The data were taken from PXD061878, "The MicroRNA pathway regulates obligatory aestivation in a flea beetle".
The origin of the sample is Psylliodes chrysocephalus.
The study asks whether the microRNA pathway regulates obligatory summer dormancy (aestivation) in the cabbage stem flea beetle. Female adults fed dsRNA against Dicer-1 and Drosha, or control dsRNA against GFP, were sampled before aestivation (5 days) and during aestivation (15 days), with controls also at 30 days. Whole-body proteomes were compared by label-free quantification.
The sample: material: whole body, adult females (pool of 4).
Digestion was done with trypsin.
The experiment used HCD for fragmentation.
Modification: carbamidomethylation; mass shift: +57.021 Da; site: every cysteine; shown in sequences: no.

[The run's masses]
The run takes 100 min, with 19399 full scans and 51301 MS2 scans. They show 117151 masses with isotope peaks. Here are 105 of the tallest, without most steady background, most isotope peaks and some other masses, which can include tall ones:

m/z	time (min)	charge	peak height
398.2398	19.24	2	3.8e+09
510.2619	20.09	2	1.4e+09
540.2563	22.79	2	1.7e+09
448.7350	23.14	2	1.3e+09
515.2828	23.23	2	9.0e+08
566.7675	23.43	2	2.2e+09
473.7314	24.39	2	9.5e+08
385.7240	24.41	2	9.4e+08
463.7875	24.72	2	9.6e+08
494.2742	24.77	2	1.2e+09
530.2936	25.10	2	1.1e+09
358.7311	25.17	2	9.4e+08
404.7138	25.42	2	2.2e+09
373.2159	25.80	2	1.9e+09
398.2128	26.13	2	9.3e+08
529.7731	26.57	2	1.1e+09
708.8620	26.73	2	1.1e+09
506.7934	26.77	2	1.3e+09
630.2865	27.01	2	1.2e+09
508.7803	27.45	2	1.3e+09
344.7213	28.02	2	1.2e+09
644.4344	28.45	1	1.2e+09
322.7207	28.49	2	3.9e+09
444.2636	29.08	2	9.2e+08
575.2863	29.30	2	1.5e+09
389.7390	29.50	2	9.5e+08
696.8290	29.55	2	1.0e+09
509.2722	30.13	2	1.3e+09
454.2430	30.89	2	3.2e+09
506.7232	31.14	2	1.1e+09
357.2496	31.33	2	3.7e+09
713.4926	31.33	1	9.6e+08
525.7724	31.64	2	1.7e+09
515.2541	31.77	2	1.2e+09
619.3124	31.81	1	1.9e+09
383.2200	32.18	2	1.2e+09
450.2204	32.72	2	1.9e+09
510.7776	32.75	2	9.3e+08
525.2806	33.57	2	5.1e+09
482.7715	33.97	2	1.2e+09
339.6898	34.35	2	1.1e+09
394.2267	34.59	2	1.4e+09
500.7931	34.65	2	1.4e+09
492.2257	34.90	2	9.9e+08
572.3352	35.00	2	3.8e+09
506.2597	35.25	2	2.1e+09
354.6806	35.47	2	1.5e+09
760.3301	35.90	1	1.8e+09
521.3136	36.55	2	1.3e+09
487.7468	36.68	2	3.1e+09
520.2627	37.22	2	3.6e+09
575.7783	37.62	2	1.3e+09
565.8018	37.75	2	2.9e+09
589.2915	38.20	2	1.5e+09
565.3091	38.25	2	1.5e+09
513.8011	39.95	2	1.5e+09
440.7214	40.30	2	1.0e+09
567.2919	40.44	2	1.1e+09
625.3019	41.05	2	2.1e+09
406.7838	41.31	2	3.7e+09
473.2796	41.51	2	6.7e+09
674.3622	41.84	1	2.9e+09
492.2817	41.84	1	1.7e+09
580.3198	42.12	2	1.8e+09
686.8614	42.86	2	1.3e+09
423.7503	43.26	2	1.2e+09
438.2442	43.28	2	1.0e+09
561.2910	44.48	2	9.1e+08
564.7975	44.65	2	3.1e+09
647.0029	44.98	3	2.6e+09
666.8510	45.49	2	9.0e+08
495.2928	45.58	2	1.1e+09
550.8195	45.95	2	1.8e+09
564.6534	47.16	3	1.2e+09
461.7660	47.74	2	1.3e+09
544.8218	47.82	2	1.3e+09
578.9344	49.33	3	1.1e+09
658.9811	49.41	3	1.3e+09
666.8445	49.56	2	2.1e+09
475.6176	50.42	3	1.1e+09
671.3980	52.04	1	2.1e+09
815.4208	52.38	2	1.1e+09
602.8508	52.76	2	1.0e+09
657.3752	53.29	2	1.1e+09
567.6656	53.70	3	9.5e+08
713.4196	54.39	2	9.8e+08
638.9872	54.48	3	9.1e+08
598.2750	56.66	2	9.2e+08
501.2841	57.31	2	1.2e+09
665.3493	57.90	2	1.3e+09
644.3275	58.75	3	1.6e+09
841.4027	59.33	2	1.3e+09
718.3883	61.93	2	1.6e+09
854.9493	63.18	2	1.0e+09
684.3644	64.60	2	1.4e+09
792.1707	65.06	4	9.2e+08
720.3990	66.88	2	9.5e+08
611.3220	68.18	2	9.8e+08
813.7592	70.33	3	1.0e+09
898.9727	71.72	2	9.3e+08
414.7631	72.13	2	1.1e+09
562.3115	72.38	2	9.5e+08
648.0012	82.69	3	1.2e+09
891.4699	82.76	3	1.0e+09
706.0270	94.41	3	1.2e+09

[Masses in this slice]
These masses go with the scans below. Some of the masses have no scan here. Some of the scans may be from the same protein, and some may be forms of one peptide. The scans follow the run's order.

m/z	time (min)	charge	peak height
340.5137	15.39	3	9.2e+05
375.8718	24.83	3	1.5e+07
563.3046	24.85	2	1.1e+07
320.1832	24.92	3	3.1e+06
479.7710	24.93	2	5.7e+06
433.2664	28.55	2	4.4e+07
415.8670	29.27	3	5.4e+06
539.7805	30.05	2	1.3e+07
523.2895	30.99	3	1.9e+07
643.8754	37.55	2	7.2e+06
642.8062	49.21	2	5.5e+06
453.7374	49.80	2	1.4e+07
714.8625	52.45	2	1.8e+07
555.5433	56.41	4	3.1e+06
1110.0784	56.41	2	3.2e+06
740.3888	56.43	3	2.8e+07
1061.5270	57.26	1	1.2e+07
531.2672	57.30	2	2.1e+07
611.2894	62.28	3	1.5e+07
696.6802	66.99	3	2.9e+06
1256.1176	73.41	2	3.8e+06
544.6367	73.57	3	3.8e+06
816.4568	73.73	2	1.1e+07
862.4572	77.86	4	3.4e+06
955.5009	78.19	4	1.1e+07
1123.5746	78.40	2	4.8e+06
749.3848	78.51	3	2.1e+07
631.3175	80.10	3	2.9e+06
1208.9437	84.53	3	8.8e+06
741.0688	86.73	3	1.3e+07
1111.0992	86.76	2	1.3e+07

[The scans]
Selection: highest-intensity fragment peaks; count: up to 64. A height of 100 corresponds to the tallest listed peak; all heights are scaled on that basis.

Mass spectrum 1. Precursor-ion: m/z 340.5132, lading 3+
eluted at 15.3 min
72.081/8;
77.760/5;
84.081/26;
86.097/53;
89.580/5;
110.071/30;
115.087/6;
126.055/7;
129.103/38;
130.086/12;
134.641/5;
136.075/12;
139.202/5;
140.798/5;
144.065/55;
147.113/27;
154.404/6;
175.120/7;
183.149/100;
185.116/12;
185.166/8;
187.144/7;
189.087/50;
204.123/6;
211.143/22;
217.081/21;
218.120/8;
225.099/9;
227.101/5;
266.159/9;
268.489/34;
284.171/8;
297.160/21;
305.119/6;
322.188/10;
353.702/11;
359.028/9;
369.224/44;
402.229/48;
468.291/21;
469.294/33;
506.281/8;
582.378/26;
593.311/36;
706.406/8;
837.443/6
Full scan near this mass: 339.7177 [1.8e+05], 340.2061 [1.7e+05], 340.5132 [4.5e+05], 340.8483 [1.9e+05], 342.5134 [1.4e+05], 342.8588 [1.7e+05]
Peptide call: DTPISHPPR
ID confidence: high
Other contenders: none
Source protein: Galectin domain-containing protein (PSYICH_LOCUS11482, A0A9P0D2P2)
Identified fragments:
immonium L/I: 86.097
immonium H: 110.071
y1: 175.120
y3²⁺: 185.116
a2: 189.087
b2: 217.081
y7³⁺: 268.489
y5²⁺: 297.160
y6²⁺: 353.702
y3: 369.224
y7²⁺: 402.229
y4: 506.281
y5: 593.311
y6: 706.406

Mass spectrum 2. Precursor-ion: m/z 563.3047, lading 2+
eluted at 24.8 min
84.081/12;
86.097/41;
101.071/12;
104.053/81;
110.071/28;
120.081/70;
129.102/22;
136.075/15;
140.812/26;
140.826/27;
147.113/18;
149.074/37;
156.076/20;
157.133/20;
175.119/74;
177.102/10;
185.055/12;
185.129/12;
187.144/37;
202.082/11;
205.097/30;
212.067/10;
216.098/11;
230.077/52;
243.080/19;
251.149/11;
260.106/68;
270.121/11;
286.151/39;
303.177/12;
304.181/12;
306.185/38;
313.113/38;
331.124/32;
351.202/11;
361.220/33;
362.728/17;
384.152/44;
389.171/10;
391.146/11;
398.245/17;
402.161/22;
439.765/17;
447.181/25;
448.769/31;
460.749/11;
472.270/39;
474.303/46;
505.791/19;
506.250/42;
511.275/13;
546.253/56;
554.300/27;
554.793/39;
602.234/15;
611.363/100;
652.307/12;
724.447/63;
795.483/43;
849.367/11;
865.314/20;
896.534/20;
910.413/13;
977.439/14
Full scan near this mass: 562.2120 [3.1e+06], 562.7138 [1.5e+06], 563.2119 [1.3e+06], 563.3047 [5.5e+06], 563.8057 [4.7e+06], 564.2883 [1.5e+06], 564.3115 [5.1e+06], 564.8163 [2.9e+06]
Peptide call: DNTALHLSVR
ID confidence: high
Other contenders: none
Source protein: Galectin domain-containing protein (PSYICH_LOCUS11482, A0A9P0D2P2)
Identified fragments:
immonium L/I: 86.097
immonium H: 110.071
internal AL-CO: 157.133
y1: 175.119
internal AL: 185.129
a2: 202.082
b2-H2O: 212.067
internal NT: 216.098
b2: 230.077
internal LH: 251.149
y5²⁺: 306.185
b3-H2O: 313.113
b3: 331.124
y3: 361.220
y6²⁺: 362.728
b4-H2O: 384.152
y7²⁺: 398.245
b4: 402.161
y8-H2O²⁺: 439.765
y8²⁺: 448.769
y4: 474.303
y9²⁺: 505.791
precursor-H2O²⁺: 554.300
precursor-NH3²⁺: 554.793
y5: 611.363
b6: 652.307
y6: 724.447
y7: 795.483
y8: 896.534

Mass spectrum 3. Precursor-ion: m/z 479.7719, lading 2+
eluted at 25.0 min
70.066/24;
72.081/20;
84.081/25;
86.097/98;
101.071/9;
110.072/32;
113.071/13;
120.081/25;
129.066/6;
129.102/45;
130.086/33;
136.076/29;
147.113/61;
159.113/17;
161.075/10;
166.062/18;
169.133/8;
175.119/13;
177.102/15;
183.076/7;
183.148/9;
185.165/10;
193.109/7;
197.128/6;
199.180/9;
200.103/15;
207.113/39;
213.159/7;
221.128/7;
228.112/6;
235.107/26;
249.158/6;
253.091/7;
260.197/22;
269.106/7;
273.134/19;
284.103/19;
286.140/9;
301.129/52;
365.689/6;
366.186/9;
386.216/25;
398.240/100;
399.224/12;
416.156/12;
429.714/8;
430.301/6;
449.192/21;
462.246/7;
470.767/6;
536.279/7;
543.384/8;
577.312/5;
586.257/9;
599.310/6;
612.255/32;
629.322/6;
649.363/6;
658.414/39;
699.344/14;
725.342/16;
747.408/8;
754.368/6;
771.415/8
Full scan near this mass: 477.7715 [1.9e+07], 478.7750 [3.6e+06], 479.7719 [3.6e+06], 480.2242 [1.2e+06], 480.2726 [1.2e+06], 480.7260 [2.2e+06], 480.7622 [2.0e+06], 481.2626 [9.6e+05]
Peptide call: YHDIGLLK
ID confidence: high
Other contenders: none
Source protein: Serine protease snake-like (PSYICH_LOCUS2599, A0A9P0CD42)
Identified fragments:
immonium K-NH3: 84.081
immonium L/I: 86.097
immonium H: 110.072
y1-H2O: 129.102
y1-NH3: 130.086
immonium Y: 136.076
y1: 147.113
internal HD: 253.091
y2: 260.197
a2: 273.134
internal DIG: 286.140
b2: 301.129
y7²⁺: 398.240
internal DIGL: 399.224
b3: 416.156
y4: 430.301
precursor-H2O²⁺: 470.767
y5: 543.384
b5: 586.257
y6: 658.414
b6: 699.344

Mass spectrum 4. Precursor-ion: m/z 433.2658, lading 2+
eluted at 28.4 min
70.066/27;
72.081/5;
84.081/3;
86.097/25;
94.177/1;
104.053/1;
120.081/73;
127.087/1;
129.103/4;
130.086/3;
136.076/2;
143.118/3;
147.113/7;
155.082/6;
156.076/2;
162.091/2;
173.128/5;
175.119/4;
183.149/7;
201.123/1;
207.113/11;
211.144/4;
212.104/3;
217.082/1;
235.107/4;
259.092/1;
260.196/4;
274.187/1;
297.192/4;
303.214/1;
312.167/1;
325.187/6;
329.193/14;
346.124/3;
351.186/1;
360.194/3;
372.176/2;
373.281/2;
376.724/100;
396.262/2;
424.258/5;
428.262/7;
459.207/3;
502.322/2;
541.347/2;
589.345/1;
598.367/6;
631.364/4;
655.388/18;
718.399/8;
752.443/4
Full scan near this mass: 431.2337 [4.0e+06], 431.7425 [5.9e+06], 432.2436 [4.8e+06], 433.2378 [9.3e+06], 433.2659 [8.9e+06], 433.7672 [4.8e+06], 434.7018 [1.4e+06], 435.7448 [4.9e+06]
Peptide call: IPGGLVPGR
ID confidence: high
Other contenders: none
Source protein: Galectin domain-containing protein (PSYICH_LOCUS11482, A0A9P0D2P2)
Identified fragments:
immonium P: 70.066
immonium V: 72.081
immonium L/I: 86.097
internal PG-CO: 127.087
internal PG: 155.082
y1: 175.119
a2: 183.149
b2: 211.144
internal PGG: 212.104
a4: 297.192
y3-NH3: 312.167
b4: 325.187
y3: 329.193
y8²⁺: 376.724
precursor-H2O²⁺: 424.258
y4: 428.262
y5: 541.347
y6: 598.367
y7: 655.388
y8: 752.443
Looks chimeric with: FSEELIK [z=2] - y1 147.113, b2 235.107, y2 260.196, y3 373.281, y4 502.322, y5 631.364, y6 718.399

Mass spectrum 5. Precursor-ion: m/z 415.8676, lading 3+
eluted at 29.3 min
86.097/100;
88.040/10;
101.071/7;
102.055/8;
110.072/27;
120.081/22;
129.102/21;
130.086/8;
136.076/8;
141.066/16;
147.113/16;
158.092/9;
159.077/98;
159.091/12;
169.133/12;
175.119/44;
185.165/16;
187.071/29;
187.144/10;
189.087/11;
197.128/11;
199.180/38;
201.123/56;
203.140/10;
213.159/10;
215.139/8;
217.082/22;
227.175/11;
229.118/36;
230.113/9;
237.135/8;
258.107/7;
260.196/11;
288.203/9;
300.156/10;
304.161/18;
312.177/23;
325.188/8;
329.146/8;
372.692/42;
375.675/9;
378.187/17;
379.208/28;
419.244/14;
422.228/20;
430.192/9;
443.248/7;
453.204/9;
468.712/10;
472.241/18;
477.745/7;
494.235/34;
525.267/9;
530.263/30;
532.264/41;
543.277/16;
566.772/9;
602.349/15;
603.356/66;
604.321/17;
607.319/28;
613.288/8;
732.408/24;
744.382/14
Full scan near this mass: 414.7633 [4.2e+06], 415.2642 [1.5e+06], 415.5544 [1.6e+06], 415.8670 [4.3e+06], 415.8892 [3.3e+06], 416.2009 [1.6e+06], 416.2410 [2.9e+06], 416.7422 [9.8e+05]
Peptide call: DASEVHLN[Deamidated]GFR
ID confidence: high
Other contenders: none
Source protein: Serine carboxypeptidase (PSYICH_LOCUS3884, A0A9P0CPU7)
Identified fragments:
immonium L/I: 86.097
a1: 88.040
immonium E: 102.055
immonium H: 110.072
immonium F: 120.081
y1-NH3: 158.092
a2: 159.077
y1: 175.119
b2: 187.071
internal SE-CO: 189.087
internal EV-CO: 201.123
internal SE: 217.082
internal EV: 229.118
internal VH: 237.135
y5²⁺: 304.161
y6²⁺: 372.692
y3: 379.208
y7²⁺: 422.228
y8-H2O²⁺: 477.745
y4: 494.235
y9²⁺: 530.263
y5: 607.319
y6: 744.382

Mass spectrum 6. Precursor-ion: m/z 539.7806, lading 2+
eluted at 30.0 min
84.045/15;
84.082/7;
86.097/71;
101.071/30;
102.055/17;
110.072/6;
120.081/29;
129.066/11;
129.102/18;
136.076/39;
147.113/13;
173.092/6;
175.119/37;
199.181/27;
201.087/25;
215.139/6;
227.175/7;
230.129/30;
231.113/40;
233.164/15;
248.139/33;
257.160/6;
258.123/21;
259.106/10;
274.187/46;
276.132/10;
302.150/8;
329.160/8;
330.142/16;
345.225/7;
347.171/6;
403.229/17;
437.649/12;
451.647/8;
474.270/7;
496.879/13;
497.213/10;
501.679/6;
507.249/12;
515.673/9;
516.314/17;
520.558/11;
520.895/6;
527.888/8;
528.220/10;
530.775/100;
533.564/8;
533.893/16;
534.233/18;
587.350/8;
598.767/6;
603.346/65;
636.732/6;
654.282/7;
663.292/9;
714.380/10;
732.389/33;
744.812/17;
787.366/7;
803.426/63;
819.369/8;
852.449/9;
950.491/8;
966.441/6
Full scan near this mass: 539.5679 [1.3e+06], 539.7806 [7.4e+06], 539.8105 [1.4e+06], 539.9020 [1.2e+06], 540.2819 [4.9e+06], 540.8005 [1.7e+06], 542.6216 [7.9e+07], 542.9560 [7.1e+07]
Peptide call: QFAESLEVR
ID confidence: high
Other contenders: none
Source protein: Serine carboxypeptidase (PSYICH_LOCUS3884, A0A9P0CPU7)
Identified fragments:
immonium E-H2O: 84.045
immonium L/I: 86.097
a1: 101.071
immonium E: 102.055
immonium F: 120.081
internal AE-CO: 173.092
y1: 175.119
internal AE: 201.087
a2: 248.139
y2-NH3: 257.160
b2-H2O: 258.123
b2-NH3: 259.106
y2: 274.187
b2: 276.132
b3-H2O: 329.160
b3-NH3: 330.142
b3: 347.171
y3: 403.229
y4: 516.314
precursor-H2O²⁺: 530.775
y5: 603.346
y6-H2O: 714.380
y6: 732.389
b7-H2O: 787.366
y7: 803.426
y8: 950.491

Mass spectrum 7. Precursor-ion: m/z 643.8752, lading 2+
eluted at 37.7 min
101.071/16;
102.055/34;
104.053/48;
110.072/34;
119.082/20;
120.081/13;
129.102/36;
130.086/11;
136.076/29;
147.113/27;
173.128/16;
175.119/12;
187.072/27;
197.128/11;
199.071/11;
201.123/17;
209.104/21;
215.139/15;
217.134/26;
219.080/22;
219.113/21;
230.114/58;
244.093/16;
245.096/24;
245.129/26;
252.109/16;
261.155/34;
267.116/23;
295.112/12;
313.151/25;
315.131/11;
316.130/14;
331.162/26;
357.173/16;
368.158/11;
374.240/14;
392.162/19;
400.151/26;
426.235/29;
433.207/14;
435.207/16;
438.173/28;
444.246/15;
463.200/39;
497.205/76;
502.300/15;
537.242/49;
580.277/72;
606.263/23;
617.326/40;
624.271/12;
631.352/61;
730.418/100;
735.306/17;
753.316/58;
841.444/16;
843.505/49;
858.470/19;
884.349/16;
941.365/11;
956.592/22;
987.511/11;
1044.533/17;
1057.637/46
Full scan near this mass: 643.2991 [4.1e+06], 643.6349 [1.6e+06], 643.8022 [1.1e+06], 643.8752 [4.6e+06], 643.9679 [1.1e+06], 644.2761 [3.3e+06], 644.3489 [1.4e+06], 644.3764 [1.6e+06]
Peptide call: TQTLIVGGTLAGR
ID confidence: high
Other contenders: none
Source protein: Serine protease snake-like (PSYICH_LOCUS2599, A0A9P0CD42)
Identified fragments:
immonium Q: 101.071
y1: 175.119
b2: 230.114
b3-H2O: 313.151
b3: 331.162
b4-H2O: 426.235
b4: 444.246
y7: 631.352
y8: 730.418
y9: 843.505
y10: 956.592
y11: 1057.637
Looks chimeric with: HNDAVSEMGEQIDQLNK [z=3] - y1 147.113, b2 252.109, y2 261.155, y3 374.240, b4 438.173, y4 502.300, b5 537.242, y5 617.326, b6 624.271, b7 753.316, y7 858.470, y8 987.511, y9 1044.533

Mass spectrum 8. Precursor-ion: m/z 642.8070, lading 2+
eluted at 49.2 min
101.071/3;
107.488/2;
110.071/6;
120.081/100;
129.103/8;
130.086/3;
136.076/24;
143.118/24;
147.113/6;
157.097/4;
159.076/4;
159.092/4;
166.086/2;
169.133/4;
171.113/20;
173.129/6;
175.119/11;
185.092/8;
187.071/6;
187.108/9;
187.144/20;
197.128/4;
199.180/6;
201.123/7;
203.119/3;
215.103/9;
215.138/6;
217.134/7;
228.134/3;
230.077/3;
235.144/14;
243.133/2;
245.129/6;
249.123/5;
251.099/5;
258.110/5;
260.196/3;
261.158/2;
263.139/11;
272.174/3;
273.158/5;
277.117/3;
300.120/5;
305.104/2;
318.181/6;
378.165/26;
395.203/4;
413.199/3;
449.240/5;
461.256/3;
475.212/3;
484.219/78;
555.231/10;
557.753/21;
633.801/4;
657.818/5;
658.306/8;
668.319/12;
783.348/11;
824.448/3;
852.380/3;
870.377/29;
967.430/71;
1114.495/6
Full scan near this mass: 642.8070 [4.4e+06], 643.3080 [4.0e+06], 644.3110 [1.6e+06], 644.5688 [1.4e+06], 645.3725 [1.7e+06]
Peptide call: GIFPSDICGYR
ID confidence: high
Other contenders: none
Source protein: a variant or close relative of Serine protease snake-like (PSYICH_LOCUS2599, A0A9P0CD42)
Identified fragments:
immonium F: 120.081
immonium Y: 136.076
a2: 143.118
internal PS-CO: 157.097
b2: 171.113
y1: 175.119
internal PS: 185.092
internal FP-CO: 217.134
internal FP: 245.129
internal IF: 261.158
internal PSD: 300.120
b3: 318.181
y3: 395.203
y8-H2O²⁺: 475.212
y8²⁺: 484.219
y4: 555.231
y9²⁺: 557.753
precursor-H2O²⁺: 633.801
y5: 668.319
y6: 783.348
y7: 870.377
y8: 967.430
y9: 1114.495

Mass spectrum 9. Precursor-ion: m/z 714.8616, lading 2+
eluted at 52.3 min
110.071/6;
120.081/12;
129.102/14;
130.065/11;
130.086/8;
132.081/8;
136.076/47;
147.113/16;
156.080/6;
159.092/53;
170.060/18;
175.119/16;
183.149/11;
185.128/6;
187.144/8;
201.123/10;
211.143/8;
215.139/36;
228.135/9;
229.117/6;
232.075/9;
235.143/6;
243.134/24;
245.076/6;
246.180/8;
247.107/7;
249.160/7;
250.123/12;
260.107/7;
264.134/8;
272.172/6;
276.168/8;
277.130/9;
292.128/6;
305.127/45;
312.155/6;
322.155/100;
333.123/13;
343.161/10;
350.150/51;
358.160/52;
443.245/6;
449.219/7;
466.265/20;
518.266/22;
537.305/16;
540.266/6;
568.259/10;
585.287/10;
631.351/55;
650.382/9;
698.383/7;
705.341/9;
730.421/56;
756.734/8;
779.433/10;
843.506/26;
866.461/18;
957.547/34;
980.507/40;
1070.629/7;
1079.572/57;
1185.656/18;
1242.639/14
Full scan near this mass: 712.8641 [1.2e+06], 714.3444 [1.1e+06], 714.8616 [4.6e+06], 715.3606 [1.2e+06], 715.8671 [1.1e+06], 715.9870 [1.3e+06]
Peptide call: WYVNSELAGYVK
ID confidence: high
Other contenders: none
Source protein: Serine carboxypeptidase (PSYICH_LOCUS3884, A0A9P0CPU7)
Identified fragments:
y1-H2O: 129.102
y1-NH3: 130.086
immonium Y: 136.076
y1: 147.113
immonium W: 159.092
internal LA: 185.128
internal EL-CO: 215.139
internal EL: 243.134
y2: 246.180
internal AGY: 292.128
a2: 322.155
b2: 350.150
b3: 449.219
y4: 466.265
y5: 537.305
y6: 650.382
y7: 779.433
y8: 866.461
y9: 980.507
y10: 1079.572
y11: 1242.639

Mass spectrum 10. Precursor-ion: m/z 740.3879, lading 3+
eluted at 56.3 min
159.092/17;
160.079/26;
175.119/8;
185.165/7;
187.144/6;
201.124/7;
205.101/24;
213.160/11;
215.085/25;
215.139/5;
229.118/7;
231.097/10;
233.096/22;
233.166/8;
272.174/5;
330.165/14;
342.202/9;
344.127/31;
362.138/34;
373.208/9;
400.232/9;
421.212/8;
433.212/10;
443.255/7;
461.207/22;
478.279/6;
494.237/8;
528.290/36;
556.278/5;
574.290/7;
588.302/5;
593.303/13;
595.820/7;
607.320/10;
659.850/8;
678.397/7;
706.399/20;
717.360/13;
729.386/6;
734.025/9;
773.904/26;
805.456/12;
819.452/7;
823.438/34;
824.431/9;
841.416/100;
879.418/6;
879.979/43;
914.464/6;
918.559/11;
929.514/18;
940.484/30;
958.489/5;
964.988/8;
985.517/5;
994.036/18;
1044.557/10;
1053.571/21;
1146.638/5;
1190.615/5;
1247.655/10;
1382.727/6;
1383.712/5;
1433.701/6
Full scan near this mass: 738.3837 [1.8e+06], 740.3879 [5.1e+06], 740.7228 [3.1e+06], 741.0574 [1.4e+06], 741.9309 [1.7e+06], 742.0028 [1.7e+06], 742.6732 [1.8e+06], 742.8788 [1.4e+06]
Peptide call: MTEVLVIDAGHLVPTDQPQR
ID confidence: high
Other contenders: none
Source protein: Serine carboxypeptidase (PSYICH_LOCUS3884, A0A9P0CPU7)
Identified fragments:
y1: 175.119
internal VL-CO: 185.165
internal EV-CO: 201.124
a2: 205.101
internal VL: 213.160
b2-H2O: 215.085
internal EV: 229.118
internal TE: 231.097
b2: 233.096
internal TEV: 330.165
internal EVL: 342.202
b3-H2O: 344.127
b3: 362.138
y3: 400.232
y7²⁺: 421.212
a4: 433.212
b4: 461.207
y4: 528.290
b5-H2O: 556.278
b5: 574.290
y10²⁺: 595.820
y12²⁺: 659.850
y13²⁺: 717.360
y14²⁺: 773.904
y15²⁺: 823.438
y7: 841.416
y16²⁺: 879.979
y17²⁺: 929.514
y8: 940.484
y18-NH3²⁺: 985.517
y18²⁺: 994.036
y19²⁺: 1044.557
y9: 1053.571
y11: 1247.655

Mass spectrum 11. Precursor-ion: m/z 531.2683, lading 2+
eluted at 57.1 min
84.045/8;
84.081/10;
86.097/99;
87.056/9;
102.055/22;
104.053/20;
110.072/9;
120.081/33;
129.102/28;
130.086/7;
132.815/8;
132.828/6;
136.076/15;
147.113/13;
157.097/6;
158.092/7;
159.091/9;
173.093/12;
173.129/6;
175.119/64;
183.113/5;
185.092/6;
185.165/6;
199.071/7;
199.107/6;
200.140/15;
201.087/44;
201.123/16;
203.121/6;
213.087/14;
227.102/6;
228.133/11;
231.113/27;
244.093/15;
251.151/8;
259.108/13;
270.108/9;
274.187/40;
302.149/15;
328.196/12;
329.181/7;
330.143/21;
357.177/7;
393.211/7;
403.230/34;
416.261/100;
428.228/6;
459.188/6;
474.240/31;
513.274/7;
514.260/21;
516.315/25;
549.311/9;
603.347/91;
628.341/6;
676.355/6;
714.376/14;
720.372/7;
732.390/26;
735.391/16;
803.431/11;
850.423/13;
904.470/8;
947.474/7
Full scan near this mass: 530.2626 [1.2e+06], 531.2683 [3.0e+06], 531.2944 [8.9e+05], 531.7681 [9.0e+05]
Against scan 6, this peptide measures about 17.02 Da lighter. Shared peaks include scan 6's y1, y2, y3, y4, y5, y6 and y7. Shifted by that mass: scan 6's b2 to 259.108, b3 to 330.143.
Peptide call: [Gln->pyro-Glu]-QFAESLEVR
ID confidence: high
Other contenders: none
Source protein: Serine carboxypeptidase (PSYICH_LOCUS3884, A0A9P0CPU7)
Identified fragments:
a1: 84.045
immonium L/I: 86.097
immonium E: 102.055
immonium F: 120.081
y1-NH3: 158.092
internal AE-CO: 173.093
internal SL-CO: 173.129
y1: 175.119
internal SL-H2O: 183.113
internal AE: 201.087
internal SL: 201.123
a2: 231.113
b2: 259.108
y2: 274.187
a3: 302.149
b3: 330.143
y7-H2O²⁺: 393.211
y3: 403.230
b4: 459.188
y4: 516.315
y5: 603.347
y6-H2O: 714.376
y6: 732.390
y7: 803.431

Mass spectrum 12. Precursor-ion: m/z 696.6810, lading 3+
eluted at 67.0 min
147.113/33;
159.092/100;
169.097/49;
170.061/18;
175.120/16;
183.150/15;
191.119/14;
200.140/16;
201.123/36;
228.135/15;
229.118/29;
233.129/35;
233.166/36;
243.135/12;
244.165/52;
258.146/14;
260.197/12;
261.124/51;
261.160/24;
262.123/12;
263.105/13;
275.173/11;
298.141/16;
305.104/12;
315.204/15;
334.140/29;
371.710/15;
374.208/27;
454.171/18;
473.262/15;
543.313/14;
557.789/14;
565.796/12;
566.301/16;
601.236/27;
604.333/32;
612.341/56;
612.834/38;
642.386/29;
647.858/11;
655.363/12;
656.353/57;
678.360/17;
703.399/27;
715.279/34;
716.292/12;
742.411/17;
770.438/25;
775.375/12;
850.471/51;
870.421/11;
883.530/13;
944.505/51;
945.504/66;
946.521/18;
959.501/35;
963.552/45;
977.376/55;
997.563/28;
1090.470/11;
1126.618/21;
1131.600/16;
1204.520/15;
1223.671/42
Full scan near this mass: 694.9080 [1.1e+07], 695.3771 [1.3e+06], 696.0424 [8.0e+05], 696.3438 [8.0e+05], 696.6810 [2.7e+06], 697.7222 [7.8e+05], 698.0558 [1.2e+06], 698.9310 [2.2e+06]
Peptide call: HSDNFNFDINLQVDLAPK with an M+1 precursor
ID confidence: high
Other contenders: none
Source protein: Fumarylacetoacetase (PSYICH_LOCUS9502, A0A9P0GG31)
Identified fragments:
y1: 147.113
y2: 244.165
y3: 315.204
b4: 454.171
y5: 543.313
b5: 601.236
y11-H2O²⁺: 604.333
y6: 642.386
y12-NH3²⁺: 678.360
b6: 715.279
y7: 770.438
y8: 883.530
b8: 977.376
y9: 997.563
b9: 1090.470
b10: 1204.520

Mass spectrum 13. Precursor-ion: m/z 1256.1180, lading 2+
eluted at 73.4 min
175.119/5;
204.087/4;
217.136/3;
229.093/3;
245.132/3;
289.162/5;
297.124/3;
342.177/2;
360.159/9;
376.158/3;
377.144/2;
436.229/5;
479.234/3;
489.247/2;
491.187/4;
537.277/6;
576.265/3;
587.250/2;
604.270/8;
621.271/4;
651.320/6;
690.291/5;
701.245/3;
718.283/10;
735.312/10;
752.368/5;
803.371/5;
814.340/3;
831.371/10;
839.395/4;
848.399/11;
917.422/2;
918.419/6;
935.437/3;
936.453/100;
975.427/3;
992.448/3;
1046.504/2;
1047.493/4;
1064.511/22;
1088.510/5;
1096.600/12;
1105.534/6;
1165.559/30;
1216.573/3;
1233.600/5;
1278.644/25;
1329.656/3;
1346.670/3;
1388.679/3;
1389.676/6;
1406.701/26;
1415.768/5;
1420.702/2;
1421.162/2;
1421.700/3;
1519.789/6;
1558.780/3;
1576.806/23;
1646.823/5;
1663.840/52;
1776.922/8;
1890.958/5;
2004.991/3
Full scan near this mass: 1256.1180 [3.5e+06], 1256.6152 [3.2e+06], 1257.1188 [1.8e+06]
Peptide call: MLDFNNISGLQLTQPSTNTFNR
ID confidence: high
Other contenders: none
Source protein: Small ribosomal subunit protein eS17 (PSYICH_LOCUS2796, A0A9P0CLN7)
Identified fragments:
y1: 175.119
a2: 217.136
internal NN: 229.093
b2: 245.132
y2: 289.162
internal NNI: 342.177
b3: 360.159
internal FNN: 376.158
internal DFN: 377.144
y3: 436.229
internal FNNI: 489.247
internal DFNN: 491.187
y4: 537.277
b5: 621.271
y5: 651.320
b6-NH3: 718.283
b6: 735.312
y6: 752.368
b7-NH3: 831.371
y7: 839.395
b7: 848.399
b8-H2O: 917.422
b8: 935.437
y8: 936.453
b9-NH3: 975.427
b9: 992.448
y9-H2O: 1046.504
y9-NH3: 1047.493
y9: 1064.511
b10-NH3: 1088.510
b10: 1105.534
y10: 1165.559
b11-NH3: 1216.573
b11: 1233.600
y11: 1278.644
b12-NH3: 1329.656
b12: 1346.670
y12-H2O: 1388.679
y12-NH3: 1389.676
y12: 1406.701
y13: 1519.789
y14: 1576.806
y15-NH3: 1646.823
y15: 1663.840
y16: 1776.922
y17: 1890.958
y18: 2004.991

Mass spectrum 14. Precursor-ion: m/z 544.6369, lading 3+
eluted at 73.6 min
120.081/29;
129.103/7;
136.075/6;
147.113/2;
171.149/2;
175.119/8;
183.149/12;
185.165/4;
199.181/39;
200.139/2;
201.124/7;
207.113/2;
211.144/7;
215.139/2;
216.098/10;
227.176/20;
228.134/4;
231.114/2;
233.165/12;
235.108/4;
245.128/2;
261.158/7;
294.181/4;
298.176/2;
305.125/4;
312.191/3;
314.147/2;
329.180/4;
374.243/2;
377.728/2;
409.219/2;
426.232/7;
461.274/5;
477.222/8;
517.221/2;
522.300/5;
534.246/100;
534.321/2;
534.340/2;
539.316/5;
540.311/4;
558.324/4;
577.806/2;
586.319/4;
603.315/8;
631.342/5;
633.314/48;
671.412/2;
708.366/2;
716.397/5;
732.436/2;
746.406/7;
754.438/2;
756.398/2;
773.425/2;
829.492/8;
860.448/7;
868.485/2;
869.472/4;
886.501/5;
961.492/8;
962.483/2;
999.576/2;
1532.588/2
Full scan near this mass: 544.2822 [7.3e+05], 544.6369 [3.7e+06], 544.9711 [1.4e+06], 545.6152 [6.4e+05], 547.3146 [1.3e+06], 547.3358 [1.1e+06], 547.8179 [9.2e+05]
Peptide call: LIFSPITNLVGGNMR
ID confidence: high
Other contenders: none
Source protein: long-chain-fatty-acid--CoA ligase (PSYICH_LOCUS6098, A0A9P0CQP0)
Identified fragments:
immonium F: 120.081
y1: 175.119
internal PI-CO: 183.149
a2: 199.181
internal NL-CO: 200.139
internal FS-CO: 207.113
internal PI: 211.144
internal IT: 215.139
internal TN: 216.098
b2: 227.176
internal NL: 228.134
internal IF-CO: 233.165
internal FS: 235.108
internal IF: 261.158
internal PIT-H2O: 294.181
internal SPI: 298.176
internal PIT: 312.191
internal ITN: 329.180
b3: 374.243
internal PITN: 426.232
b4: 461.274
y4: 477.222
y5-NH3: 517.221
y5: 534.246
internal PITNL: 539.316
b5-H2O: 540.311
b5: 558.324
y11-NH3²⁺: 577.806
y11²⁺: 586.319
y6: 633.314
b6: 671.412
y7: 746.406
b7-H2O: 754.438
y8: 860.448
b8-H2O: 868.485
b8-NH3: 869.472
b8: 886.501
y9: 961.492
b9: 999.576

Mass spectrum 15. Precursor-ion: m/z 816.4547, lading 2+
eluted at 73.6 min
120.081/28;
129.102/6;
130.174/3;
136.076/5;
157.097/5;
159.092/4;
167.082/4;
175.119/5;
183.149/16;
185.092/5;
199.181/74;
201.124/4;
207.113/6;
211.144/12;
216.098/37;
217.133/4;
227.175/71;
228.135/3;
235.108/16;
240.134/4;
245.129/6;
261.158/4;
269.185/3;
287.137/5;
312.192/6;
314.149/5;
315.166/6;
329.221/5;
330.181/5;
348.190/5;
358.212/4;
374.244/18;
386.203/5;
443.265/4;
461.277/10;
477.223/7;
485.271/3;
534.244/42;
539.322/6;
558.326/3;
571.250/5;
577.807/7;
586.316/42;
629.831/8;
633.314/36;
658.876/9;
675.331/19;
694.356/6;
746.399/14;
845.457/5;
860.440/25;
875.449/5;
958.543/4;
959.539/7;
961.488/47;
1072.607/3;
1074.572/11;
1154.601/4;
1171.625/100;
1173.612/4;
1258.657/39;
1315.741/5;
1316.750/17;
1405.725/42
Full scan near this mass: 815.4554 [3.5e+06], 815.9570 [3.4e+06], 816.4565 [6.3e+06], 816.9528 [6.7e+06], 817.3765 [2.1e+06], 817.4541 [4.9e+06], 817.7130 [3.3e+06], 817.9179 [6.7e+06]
The same neutral mass as scan 14, in a different charge state and at about the same time. Shared peaks include scan 14's y1, y4, y5, y6, y7, y8, y9 and y11²⁺.
Peptide call: LIFSPITNLVGGNMR
ID confidence: high
Other contenders: none
Source protein: long-chain-fatty-acid--CoA ligase (PSYICH_LOCUS6098, A0A9P0CQP0)
Identified fragments:
immonium F: 120.081
internal VG-CO: 129.102
internal VG: 157.097
internal SP-H2O: 167.082
y1: 175.119
internal PI-CO: 183.149
internal SP: 185.092
a2: 199.181
internal FS-CO: 207.113
internal PI: 211.144
internal TN: 216.098
b2: 227.175
internal NL: 228.135
internal FS: 235.108
internal IF: 261.158
internal PIT: 312.192
internal IFS-H2O: 330.181
internal IFS: 348.190
b3: 374.244
b4-H2O: 443.265
b4: 461.277
y4: 477.223
y5: 534.244
internal PITNL: 539.322
b5: 558.326
y11-NH3²⁺: 577.807
y11²⁺: 586.316
y12²⁺: 629.831
y6: 633.314
y13-H2O²⁺: 694.356
y7: 746.399
y8: 860.440
y9: 961.488
y10: 1074.572
y11-NH3: 1154.601
y11: 1171.625
y12: 1258.657
y13: 1405.725

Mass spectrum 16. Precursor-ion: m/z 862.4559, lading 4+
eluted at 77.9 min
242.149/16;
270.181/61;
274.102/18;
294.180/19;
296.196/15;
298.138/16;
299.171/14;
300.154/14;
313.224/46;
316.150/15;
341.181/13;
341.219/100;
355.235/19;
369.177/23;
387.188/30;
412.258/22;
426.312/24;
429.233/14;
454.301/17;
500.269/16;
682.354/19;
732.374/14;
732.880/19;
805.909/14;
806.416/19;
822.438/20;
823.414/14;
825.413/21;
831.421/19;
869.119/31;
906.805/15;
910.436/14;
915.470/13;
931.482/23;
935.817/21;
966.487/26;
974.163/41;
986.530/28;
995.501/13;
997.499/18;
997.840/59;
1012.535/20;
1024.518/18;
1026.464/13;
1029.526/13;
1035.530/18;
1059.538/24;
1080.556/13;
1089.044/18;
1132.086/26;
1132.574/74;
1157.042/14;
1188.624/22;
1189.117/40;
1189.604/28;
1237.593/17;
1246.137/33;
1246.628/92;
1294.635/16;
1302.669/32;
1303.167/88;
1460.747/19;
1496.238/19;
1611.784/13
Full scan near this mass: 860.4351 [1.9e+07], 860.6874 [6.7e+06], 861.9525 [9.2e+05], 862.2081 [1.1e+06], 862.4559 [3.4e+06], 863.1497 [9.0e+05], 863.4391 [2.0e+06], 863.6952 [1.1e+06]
Peptide call: IGVAIADSILDLSEVSHLFTGPELGN[Deamidated]HQHVFK with an M+2 precursor
ID confidence: low
Other contenders: IGVAIADSILDLSEVSHLFTGPELGNHQ[Deamidated]HVFK with an M+2 precursor [very low]; IGVAIADSILDLSEVSHLFTGPELGNHQHVFK with an M+3 precursor [very low]
A deamidated peptide is hard to tell from a heavier isotope of the unmodified one.
Source protein: Fumarylacetoacetase (PSYICH_LOCUS9502, A0A9P0GG31)
Identified fragments under the best match:
b3: 270.181
y2: 294.180
internal DSI-H2O: 298.138
internal IAD: 300.154
a4: 313.224
internal DSI: 316.150
b4: 341.219
internal VAIA: 355.235
internal IADS: 387.188
a5: 426.312
internal DSIL: 429.233
b5: 454.301
y12²⁺: 682.354
y13²⁺: 732.880
y14²⁺: 806.416
y22³⁺: 831.421
y23³⁺: 869.119
y24³⁺: 906.805
y7: 910.436
y16²⁺: 931.482
y25³⁺: 935.817
y17-NH3²⁺: 966.487
y26³⁺: 974.163
y27³⁺: 997.840
y18²⁺: 1024.518
y28³⁺: 1035.530
y9: 1080.556
y19²⁺: 1089.044
y20²⁺: 1132.574
y21²⁺: 1189.117
y22-H2O²⁺: 1237.593
y22²⁺: 1246.628
y23-NH3²⁺: 1294.635
y23²⁺: 1303.167
y26²⁺: 1460.747
y27²⁺: 1496.238
y14: 1611.784

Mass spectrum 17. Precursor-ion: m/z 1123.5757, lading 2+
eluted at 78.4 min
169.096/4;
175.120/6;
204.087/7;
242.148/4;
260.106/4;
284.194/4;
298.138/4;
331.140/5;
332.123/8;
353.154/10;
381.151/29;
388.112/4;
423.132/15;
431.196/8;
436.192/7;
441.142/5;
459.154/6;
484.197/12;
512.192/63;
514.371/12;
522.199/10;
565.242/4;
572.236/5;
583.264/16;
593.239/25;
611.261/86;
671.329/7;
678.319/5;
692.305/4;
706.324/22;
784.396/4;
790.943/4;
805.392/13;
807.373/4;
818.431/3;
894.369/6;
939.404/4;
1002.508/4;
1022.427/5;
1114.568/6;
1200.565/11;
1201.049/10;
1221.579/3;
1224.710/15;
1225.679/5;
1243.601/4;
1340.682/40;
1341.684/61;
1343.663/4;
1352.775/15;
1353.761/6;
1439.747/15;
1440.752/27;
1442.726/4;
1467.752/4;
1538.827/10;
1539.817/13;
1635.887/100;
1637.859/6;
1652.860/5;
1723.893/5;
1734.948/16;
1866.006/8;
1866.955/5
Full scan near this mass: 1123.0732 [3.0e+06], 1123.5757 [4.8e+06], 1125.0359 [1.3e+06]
Peptide call: DFCVALVVPNQQNLEDLAAK with an M+2 precursor
ID confidence: medium
Other contenders: DFCVALVVPNQQN[Deamidated]LEDLAAK with an M+1 precursor [very low]
A deamidated peptide is hard to tell from a heavier isotope of the unmodified one.
Source protein: long-chain-fatty-acid--CoA ligase (PSYICH_LOCUS6098, A0A9P0CQP0), if the peptide is right
Identified fragments under the best match:
b3: 423.132
b4: 522.199
a5: 565.242
b5: 593.239
b6: 706.324
b7: 805.392
y12: 1340.682
y12+i: 1341.684
y13: 1439.747
y13+i: 1440.752
y14: 1538.827

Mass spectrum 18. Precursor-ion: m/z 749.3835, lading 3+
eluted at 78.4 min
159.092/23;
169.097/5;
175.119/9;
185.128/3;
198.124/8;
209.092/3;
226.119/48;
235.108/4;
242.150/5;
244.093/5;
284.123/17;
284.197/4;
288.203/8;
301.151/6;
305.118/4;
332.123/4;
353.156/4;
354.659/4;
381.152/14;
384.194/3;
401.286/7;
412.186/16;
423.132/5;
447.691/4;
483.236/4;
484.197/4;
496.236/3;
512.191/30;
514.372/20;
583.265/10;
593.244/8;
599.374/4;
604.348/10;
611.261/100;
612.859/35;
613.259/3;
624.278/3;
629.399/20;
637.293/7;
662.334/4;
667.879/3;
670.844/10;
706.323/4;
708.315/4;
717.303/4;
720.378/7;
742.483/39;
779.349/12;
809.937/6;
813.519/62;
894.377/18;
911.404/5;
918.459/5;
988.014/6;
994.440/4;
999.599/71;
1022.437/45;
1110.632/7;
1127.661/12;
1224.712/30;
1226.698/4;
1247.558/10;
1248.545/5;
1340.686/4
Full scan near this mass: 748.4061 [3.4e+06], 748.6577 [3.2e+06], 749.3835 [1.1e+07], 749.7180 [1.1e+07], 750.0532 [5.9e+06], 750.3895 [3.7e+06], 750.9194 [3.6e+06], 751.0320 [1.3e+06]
Peptide call: unknown

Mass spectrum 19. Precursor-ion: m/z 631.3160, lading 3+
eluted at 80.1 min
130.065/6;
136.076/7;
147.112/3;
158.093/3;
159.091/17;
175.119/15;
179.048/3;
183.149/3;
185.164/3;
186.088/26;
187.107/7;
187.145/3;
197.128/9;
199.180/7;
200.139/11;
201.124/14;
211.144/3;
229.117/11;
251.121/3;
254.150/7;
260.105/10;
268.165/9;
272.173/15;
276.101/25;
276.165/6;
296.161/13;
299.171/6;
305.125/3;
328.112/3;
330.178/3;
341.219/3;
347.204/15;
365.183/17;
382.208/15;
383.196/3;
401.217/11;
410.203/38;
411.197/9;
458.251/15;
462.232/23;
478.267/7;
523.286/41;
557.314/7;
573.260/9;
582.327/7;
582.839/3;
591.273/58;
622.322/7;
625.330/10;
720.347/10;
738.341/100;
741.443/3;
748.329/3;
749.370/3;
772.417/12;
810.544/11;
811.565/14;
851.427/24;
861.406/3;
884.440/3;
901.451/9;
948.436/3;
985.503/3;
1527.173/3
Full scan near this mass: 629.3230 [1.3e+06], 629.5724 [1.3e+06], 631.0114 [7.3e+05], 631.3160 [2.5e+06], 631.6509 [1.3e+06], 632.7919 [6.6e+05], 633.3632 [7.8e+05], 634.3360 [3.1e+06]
Peptide call: VSNYVEWIENTVWPR
ID confidence: fairly high
Other contenders: none
Source protein: Serine protease snake-like (PSYICH_LOCUS2599, A0A9P0CD42)
Identified fragments:
immonium Y: 136.076
y1-NH3: 158.093
immonium W: 159.091
y1: 175.119
b2: 187.107
y2: 272.173
y3: 458.251
y4: 557.314
y6: 772.417
y7-NH3: 884.440
y7: 901.451

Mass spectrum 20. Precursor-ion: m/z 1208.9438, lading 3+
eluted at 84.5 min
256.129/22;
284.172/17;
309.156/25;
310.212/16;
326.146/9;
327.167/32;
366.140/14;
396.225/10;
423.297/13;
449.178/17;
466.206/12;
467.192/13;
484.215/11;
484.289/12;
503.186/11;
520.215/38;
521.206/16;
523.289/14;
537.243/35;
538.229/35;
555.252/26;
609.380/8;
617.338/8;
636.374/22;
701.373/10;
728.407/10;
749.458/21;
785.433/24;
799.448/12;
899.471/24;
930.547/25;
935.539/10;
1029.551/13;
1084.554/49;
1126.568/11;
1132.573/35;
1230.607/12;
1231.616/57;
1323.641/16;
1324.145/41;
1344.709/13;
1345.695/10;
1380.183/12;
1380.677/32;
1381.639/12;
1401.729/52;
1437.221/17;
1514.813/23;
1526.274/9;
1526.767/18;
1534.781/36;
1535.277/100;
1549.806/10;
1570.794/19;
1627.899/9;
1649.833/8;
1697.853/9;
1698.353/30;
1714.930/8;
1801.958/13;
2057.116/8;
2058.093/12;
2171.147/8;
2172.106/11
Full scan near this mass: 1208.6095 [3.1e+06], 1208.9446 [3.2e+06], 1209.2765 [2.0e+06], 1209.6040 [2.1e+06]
Peptide call: NNPGTAPVILWCEGGPSASSLLGLFGQNGPFSLHK with an M+2 precursor
ID confidence: high
Other contenders: none
Source protein: Serine carboxypeptidase (PSYICH_LOCUS3884, A0A9P0CPU7)
Identified fragments:
internal PGT: 256.129
y2: 284.172
internal PVI: 310.212
b3: 326.146
internal PGTA: 327.167
b4-NH3: 366.140
internal PVIL: 423.297
b5-H2O: 466.206
b5-NH3: 467.192
b5: 484.215
y4: 484.289
internal PGTAPV: 523.289
b6-H2O: 537.243
b6-NH3: 538.229
b6: 555.252
internal PVILW: 609.380
y13²⁺: 701.373
y6: 728.407
y7: 785.433
y8: 899.471
y10: 1084.554
y24²⁺: 1230.607
y11: 1231.616
b12: 1323.641
y12: 1344.709
y26²⁺: 1380.183
y26²⁺+i: 1380.677
y13: 1401.729
y14: 1514.813
y29-NH3²⁺: 1526.274
y29-NH3²⁺+i: 1526.767
y29²⁺: 1534.781
y29²⁺+i: 1535.277
y15: 1627.899
y33²⁺: 1697.853
y33²⁺+i: 1698.353
y16: 1714.930
y17: 1801.958
y22: 2171.147

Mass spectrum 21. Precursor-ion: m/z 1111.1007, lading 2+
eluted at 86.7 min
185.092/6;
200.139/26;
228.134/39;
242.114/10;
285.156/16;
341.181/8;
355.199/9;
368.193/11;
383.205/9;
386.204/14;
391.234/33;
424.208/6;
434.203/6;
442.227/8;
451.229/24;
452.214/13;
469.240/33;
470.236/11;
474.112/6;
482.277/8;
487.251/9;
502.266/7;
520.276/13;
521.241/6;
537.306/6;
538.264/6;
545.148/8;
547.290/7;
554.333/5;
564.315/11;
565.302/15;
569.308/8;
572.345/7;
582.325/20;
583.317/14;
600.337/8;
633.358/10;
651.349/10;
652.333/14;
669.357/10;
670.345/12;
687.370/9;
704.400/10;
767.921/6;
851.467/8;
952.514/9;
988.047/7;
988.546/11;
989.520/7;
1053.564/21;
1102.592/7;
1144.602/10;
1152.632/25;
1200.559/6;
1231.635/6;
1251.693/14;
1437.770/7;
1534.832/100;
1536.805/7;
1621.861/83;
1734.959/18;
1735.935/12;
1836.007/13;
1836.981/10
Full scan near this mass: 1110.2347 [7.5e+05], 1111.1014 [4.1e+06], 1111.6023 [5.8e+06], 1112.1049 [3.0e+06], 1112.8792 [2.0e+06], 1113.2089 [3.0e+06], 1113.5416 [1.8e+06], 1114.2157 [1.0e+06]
Peptide call: NLGTTISPWVVTTFALEPFK
ID confidence: high
Other contenders: none
Source protein: Fumarylacetoacetase (PSYICH_LOCUS9502, A0A9P0GG31)
Identified fragments:
internal SP: 185.092
a2: 200.139
b2: 228.134
b3: 285.156
b4-H2O: 368.193
internal PWV: 383.205
b4: 386.204
y3: 391.234
b5-H2O: 469.240
internal PWVV: 482.277
b5: 487.251
y4-H2O: 502.266
y4: 520.276
b6-H2O: 582.325
b6: 600.337
y5: 633.358
b7-H2O: 669.357
b7-NH3: 670.345
b7: 687.370
y6: 704.400
y13²⁺: 767.921
y7: 851.467
y8: 952.514
y9: 1053.564
precursor-NH3²⁺: 1102.592
y10: 1152.632
y11: 1251.693
y12: 1437.770
y13: 1534.832
y14: 1621.861
y15: 1734.959
y16: 1836.007

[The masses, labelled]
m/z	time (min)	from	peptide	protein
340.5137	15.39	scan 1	DTPISHPPR	Galectin domain-containing protein (A0A9P0D2P2)
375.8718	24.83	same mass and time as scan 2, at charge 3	DNTALHLSVR	Galectin domain-containing protein (A0A9P0D2P2)
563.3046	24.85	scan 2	DNTALHLSVR	Galectin domain-containing protein (A0A9P0D2P2)
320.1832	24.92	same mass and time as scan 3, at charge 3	YHDIGLLK	Serine protease snake-like (A0A9P0CD42)
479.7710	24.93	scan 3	YHDIGLLK	Serine protease snake-like (A0A9P0CD42)
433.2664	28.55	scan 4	IPGGLVPGR	Galectin domain-containing protein (A0A9P0D2P2)
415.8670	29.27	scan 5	DASEVHLN[Deamidated]GFR	Serine carboxypeptidase (A0A9P0CPU7)
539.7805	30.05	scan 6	QFAESLEVR	Serine carboxypeptidase (A0A9P0CPU7)
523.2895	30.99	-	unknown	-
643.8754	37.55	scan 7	TQTLIVGGTLAGR	Serine protease snake-like (A0A9P0CD42)
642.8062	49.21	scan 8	GIFPSDICGYR	a variant or close relative of Serine protease snake-like (A0A9P0CD42)
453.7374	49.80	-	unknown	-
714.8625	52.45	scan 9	WYVNSELAGYVK	Serine carboxypeptidase (A0A9P0CPU7)
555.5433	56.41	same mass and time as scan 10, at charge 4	MTEVLVIDAGHLVPTDQPQR	Serine carboxypeptidase (A0A9P0CPU7)
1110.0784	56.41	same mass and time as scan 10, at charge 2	MTEVLVIDAGHLVPTDQPQR	Serine carboxypeptidase (A0A9P0CPU7)
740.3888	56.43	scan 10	MTEVLVIDAGHLVPTDQPQR	Serine carboxypeptidase (A0A9P0CPU7)
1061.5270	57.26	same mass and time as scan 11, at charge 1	[Gln->pyro-Glu]-QFAESLEVR	Serine carboxypeptidase (A0A9P0CPU7)
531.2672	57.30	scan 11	[Gln->pyro-Glu]-QFAESLEVR	Serine carboxypeptidase (A0A9P0CPU7)
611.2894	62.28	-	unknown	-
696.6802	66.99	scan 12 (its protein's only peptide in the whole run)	HSDNFNFDINLQVDLAPK with an M+1 precursor	Fumarylacetoacetase (A0A9P0GG31) (rests on one peptide)
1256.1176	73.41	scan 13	MLDFNNISGLQLTQPSTNTFNR	Small ribosomal subunit protein eS17 (A0A9P0CLN7)
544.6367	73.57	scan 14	LIFSPITNLVGGNMR	long-chain-fatty-acid--CoA ligase (A0A9P0CQP0)
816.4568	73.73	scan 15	LIFSPITNLVGGNMR	long-chain-fatty-acid--CoA ligase (A0A9P0CQP0)
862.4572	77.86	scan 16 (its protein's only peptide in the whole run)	IGVAIADSILDLSEVSHLFTGPELGN[Deamidated]HQHVFK with an M+2 precursor (uncertain)	Fumarylacetoacetase (A0A9P0GG31) (rests on one peptide)
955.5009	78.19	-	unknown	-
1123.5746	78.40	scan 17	DFCVALVVPNQQNLEDLAAK with an M+2 precursor (uncertain)	long-chain-fatty-acid--CoA ligase (A0A9P0CQP0), if the peptide is right
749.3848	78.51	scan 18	unknown	-
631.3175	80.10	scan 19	VSNYVEWIENTVWPR	Serine protease snake-like (A0A9P0CD42)
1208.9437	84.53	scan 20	NNPGTAPVILWCEGGPSASSLLGLFGQNGPFSLHK with an M+2 precursor	Serine carboxypeptidase (A0A9P0CPU7)
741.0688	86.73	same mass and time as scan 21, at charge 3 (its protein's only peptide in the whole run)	NLGTTISPWVVTTFALEPFK	Fumarylacetoacetase (A0A9P0GG31) (rests on one peptide)
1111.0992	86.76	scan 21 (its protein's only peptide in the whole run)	NLGTTISPWVVTTFALEPFK	Fumarylacetoacetase (A0A9P0GG31) (rests on one peptide)

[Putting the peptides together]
- Scans 1, 2 and 4: 3 peptides of Galectin domain-containing protein (PSYICH_LOCUS11482, A0A9P0D2P2). These scans cover residues 16-24, 53-62 and 546-554 of its 673 residues.
- Scans 3, 7, 8 and 19: 4 peptides of Serine protease snake-like (PSYICH_LOCUS2599, A0A9P0CD42) or of its close relatives.
- Scans 5, 6, 9, 10, 11 and 20: 5 peptides of Serine carboxypeptidase (PSYICH_LOCUS3884, A0A9P0CPU7). These scans cover residues 52-62, 90-124, 271-279, 405-416 and 421-440 of its 455 residues.
- Scans 12, 16 and 21: 3 peptides of Fumarylacetoacetase (PSYICH_LOCUS9502, A0A9P0GG31). These scans cover residues 33-64, 231-250 and 266-283 of its 334 residues.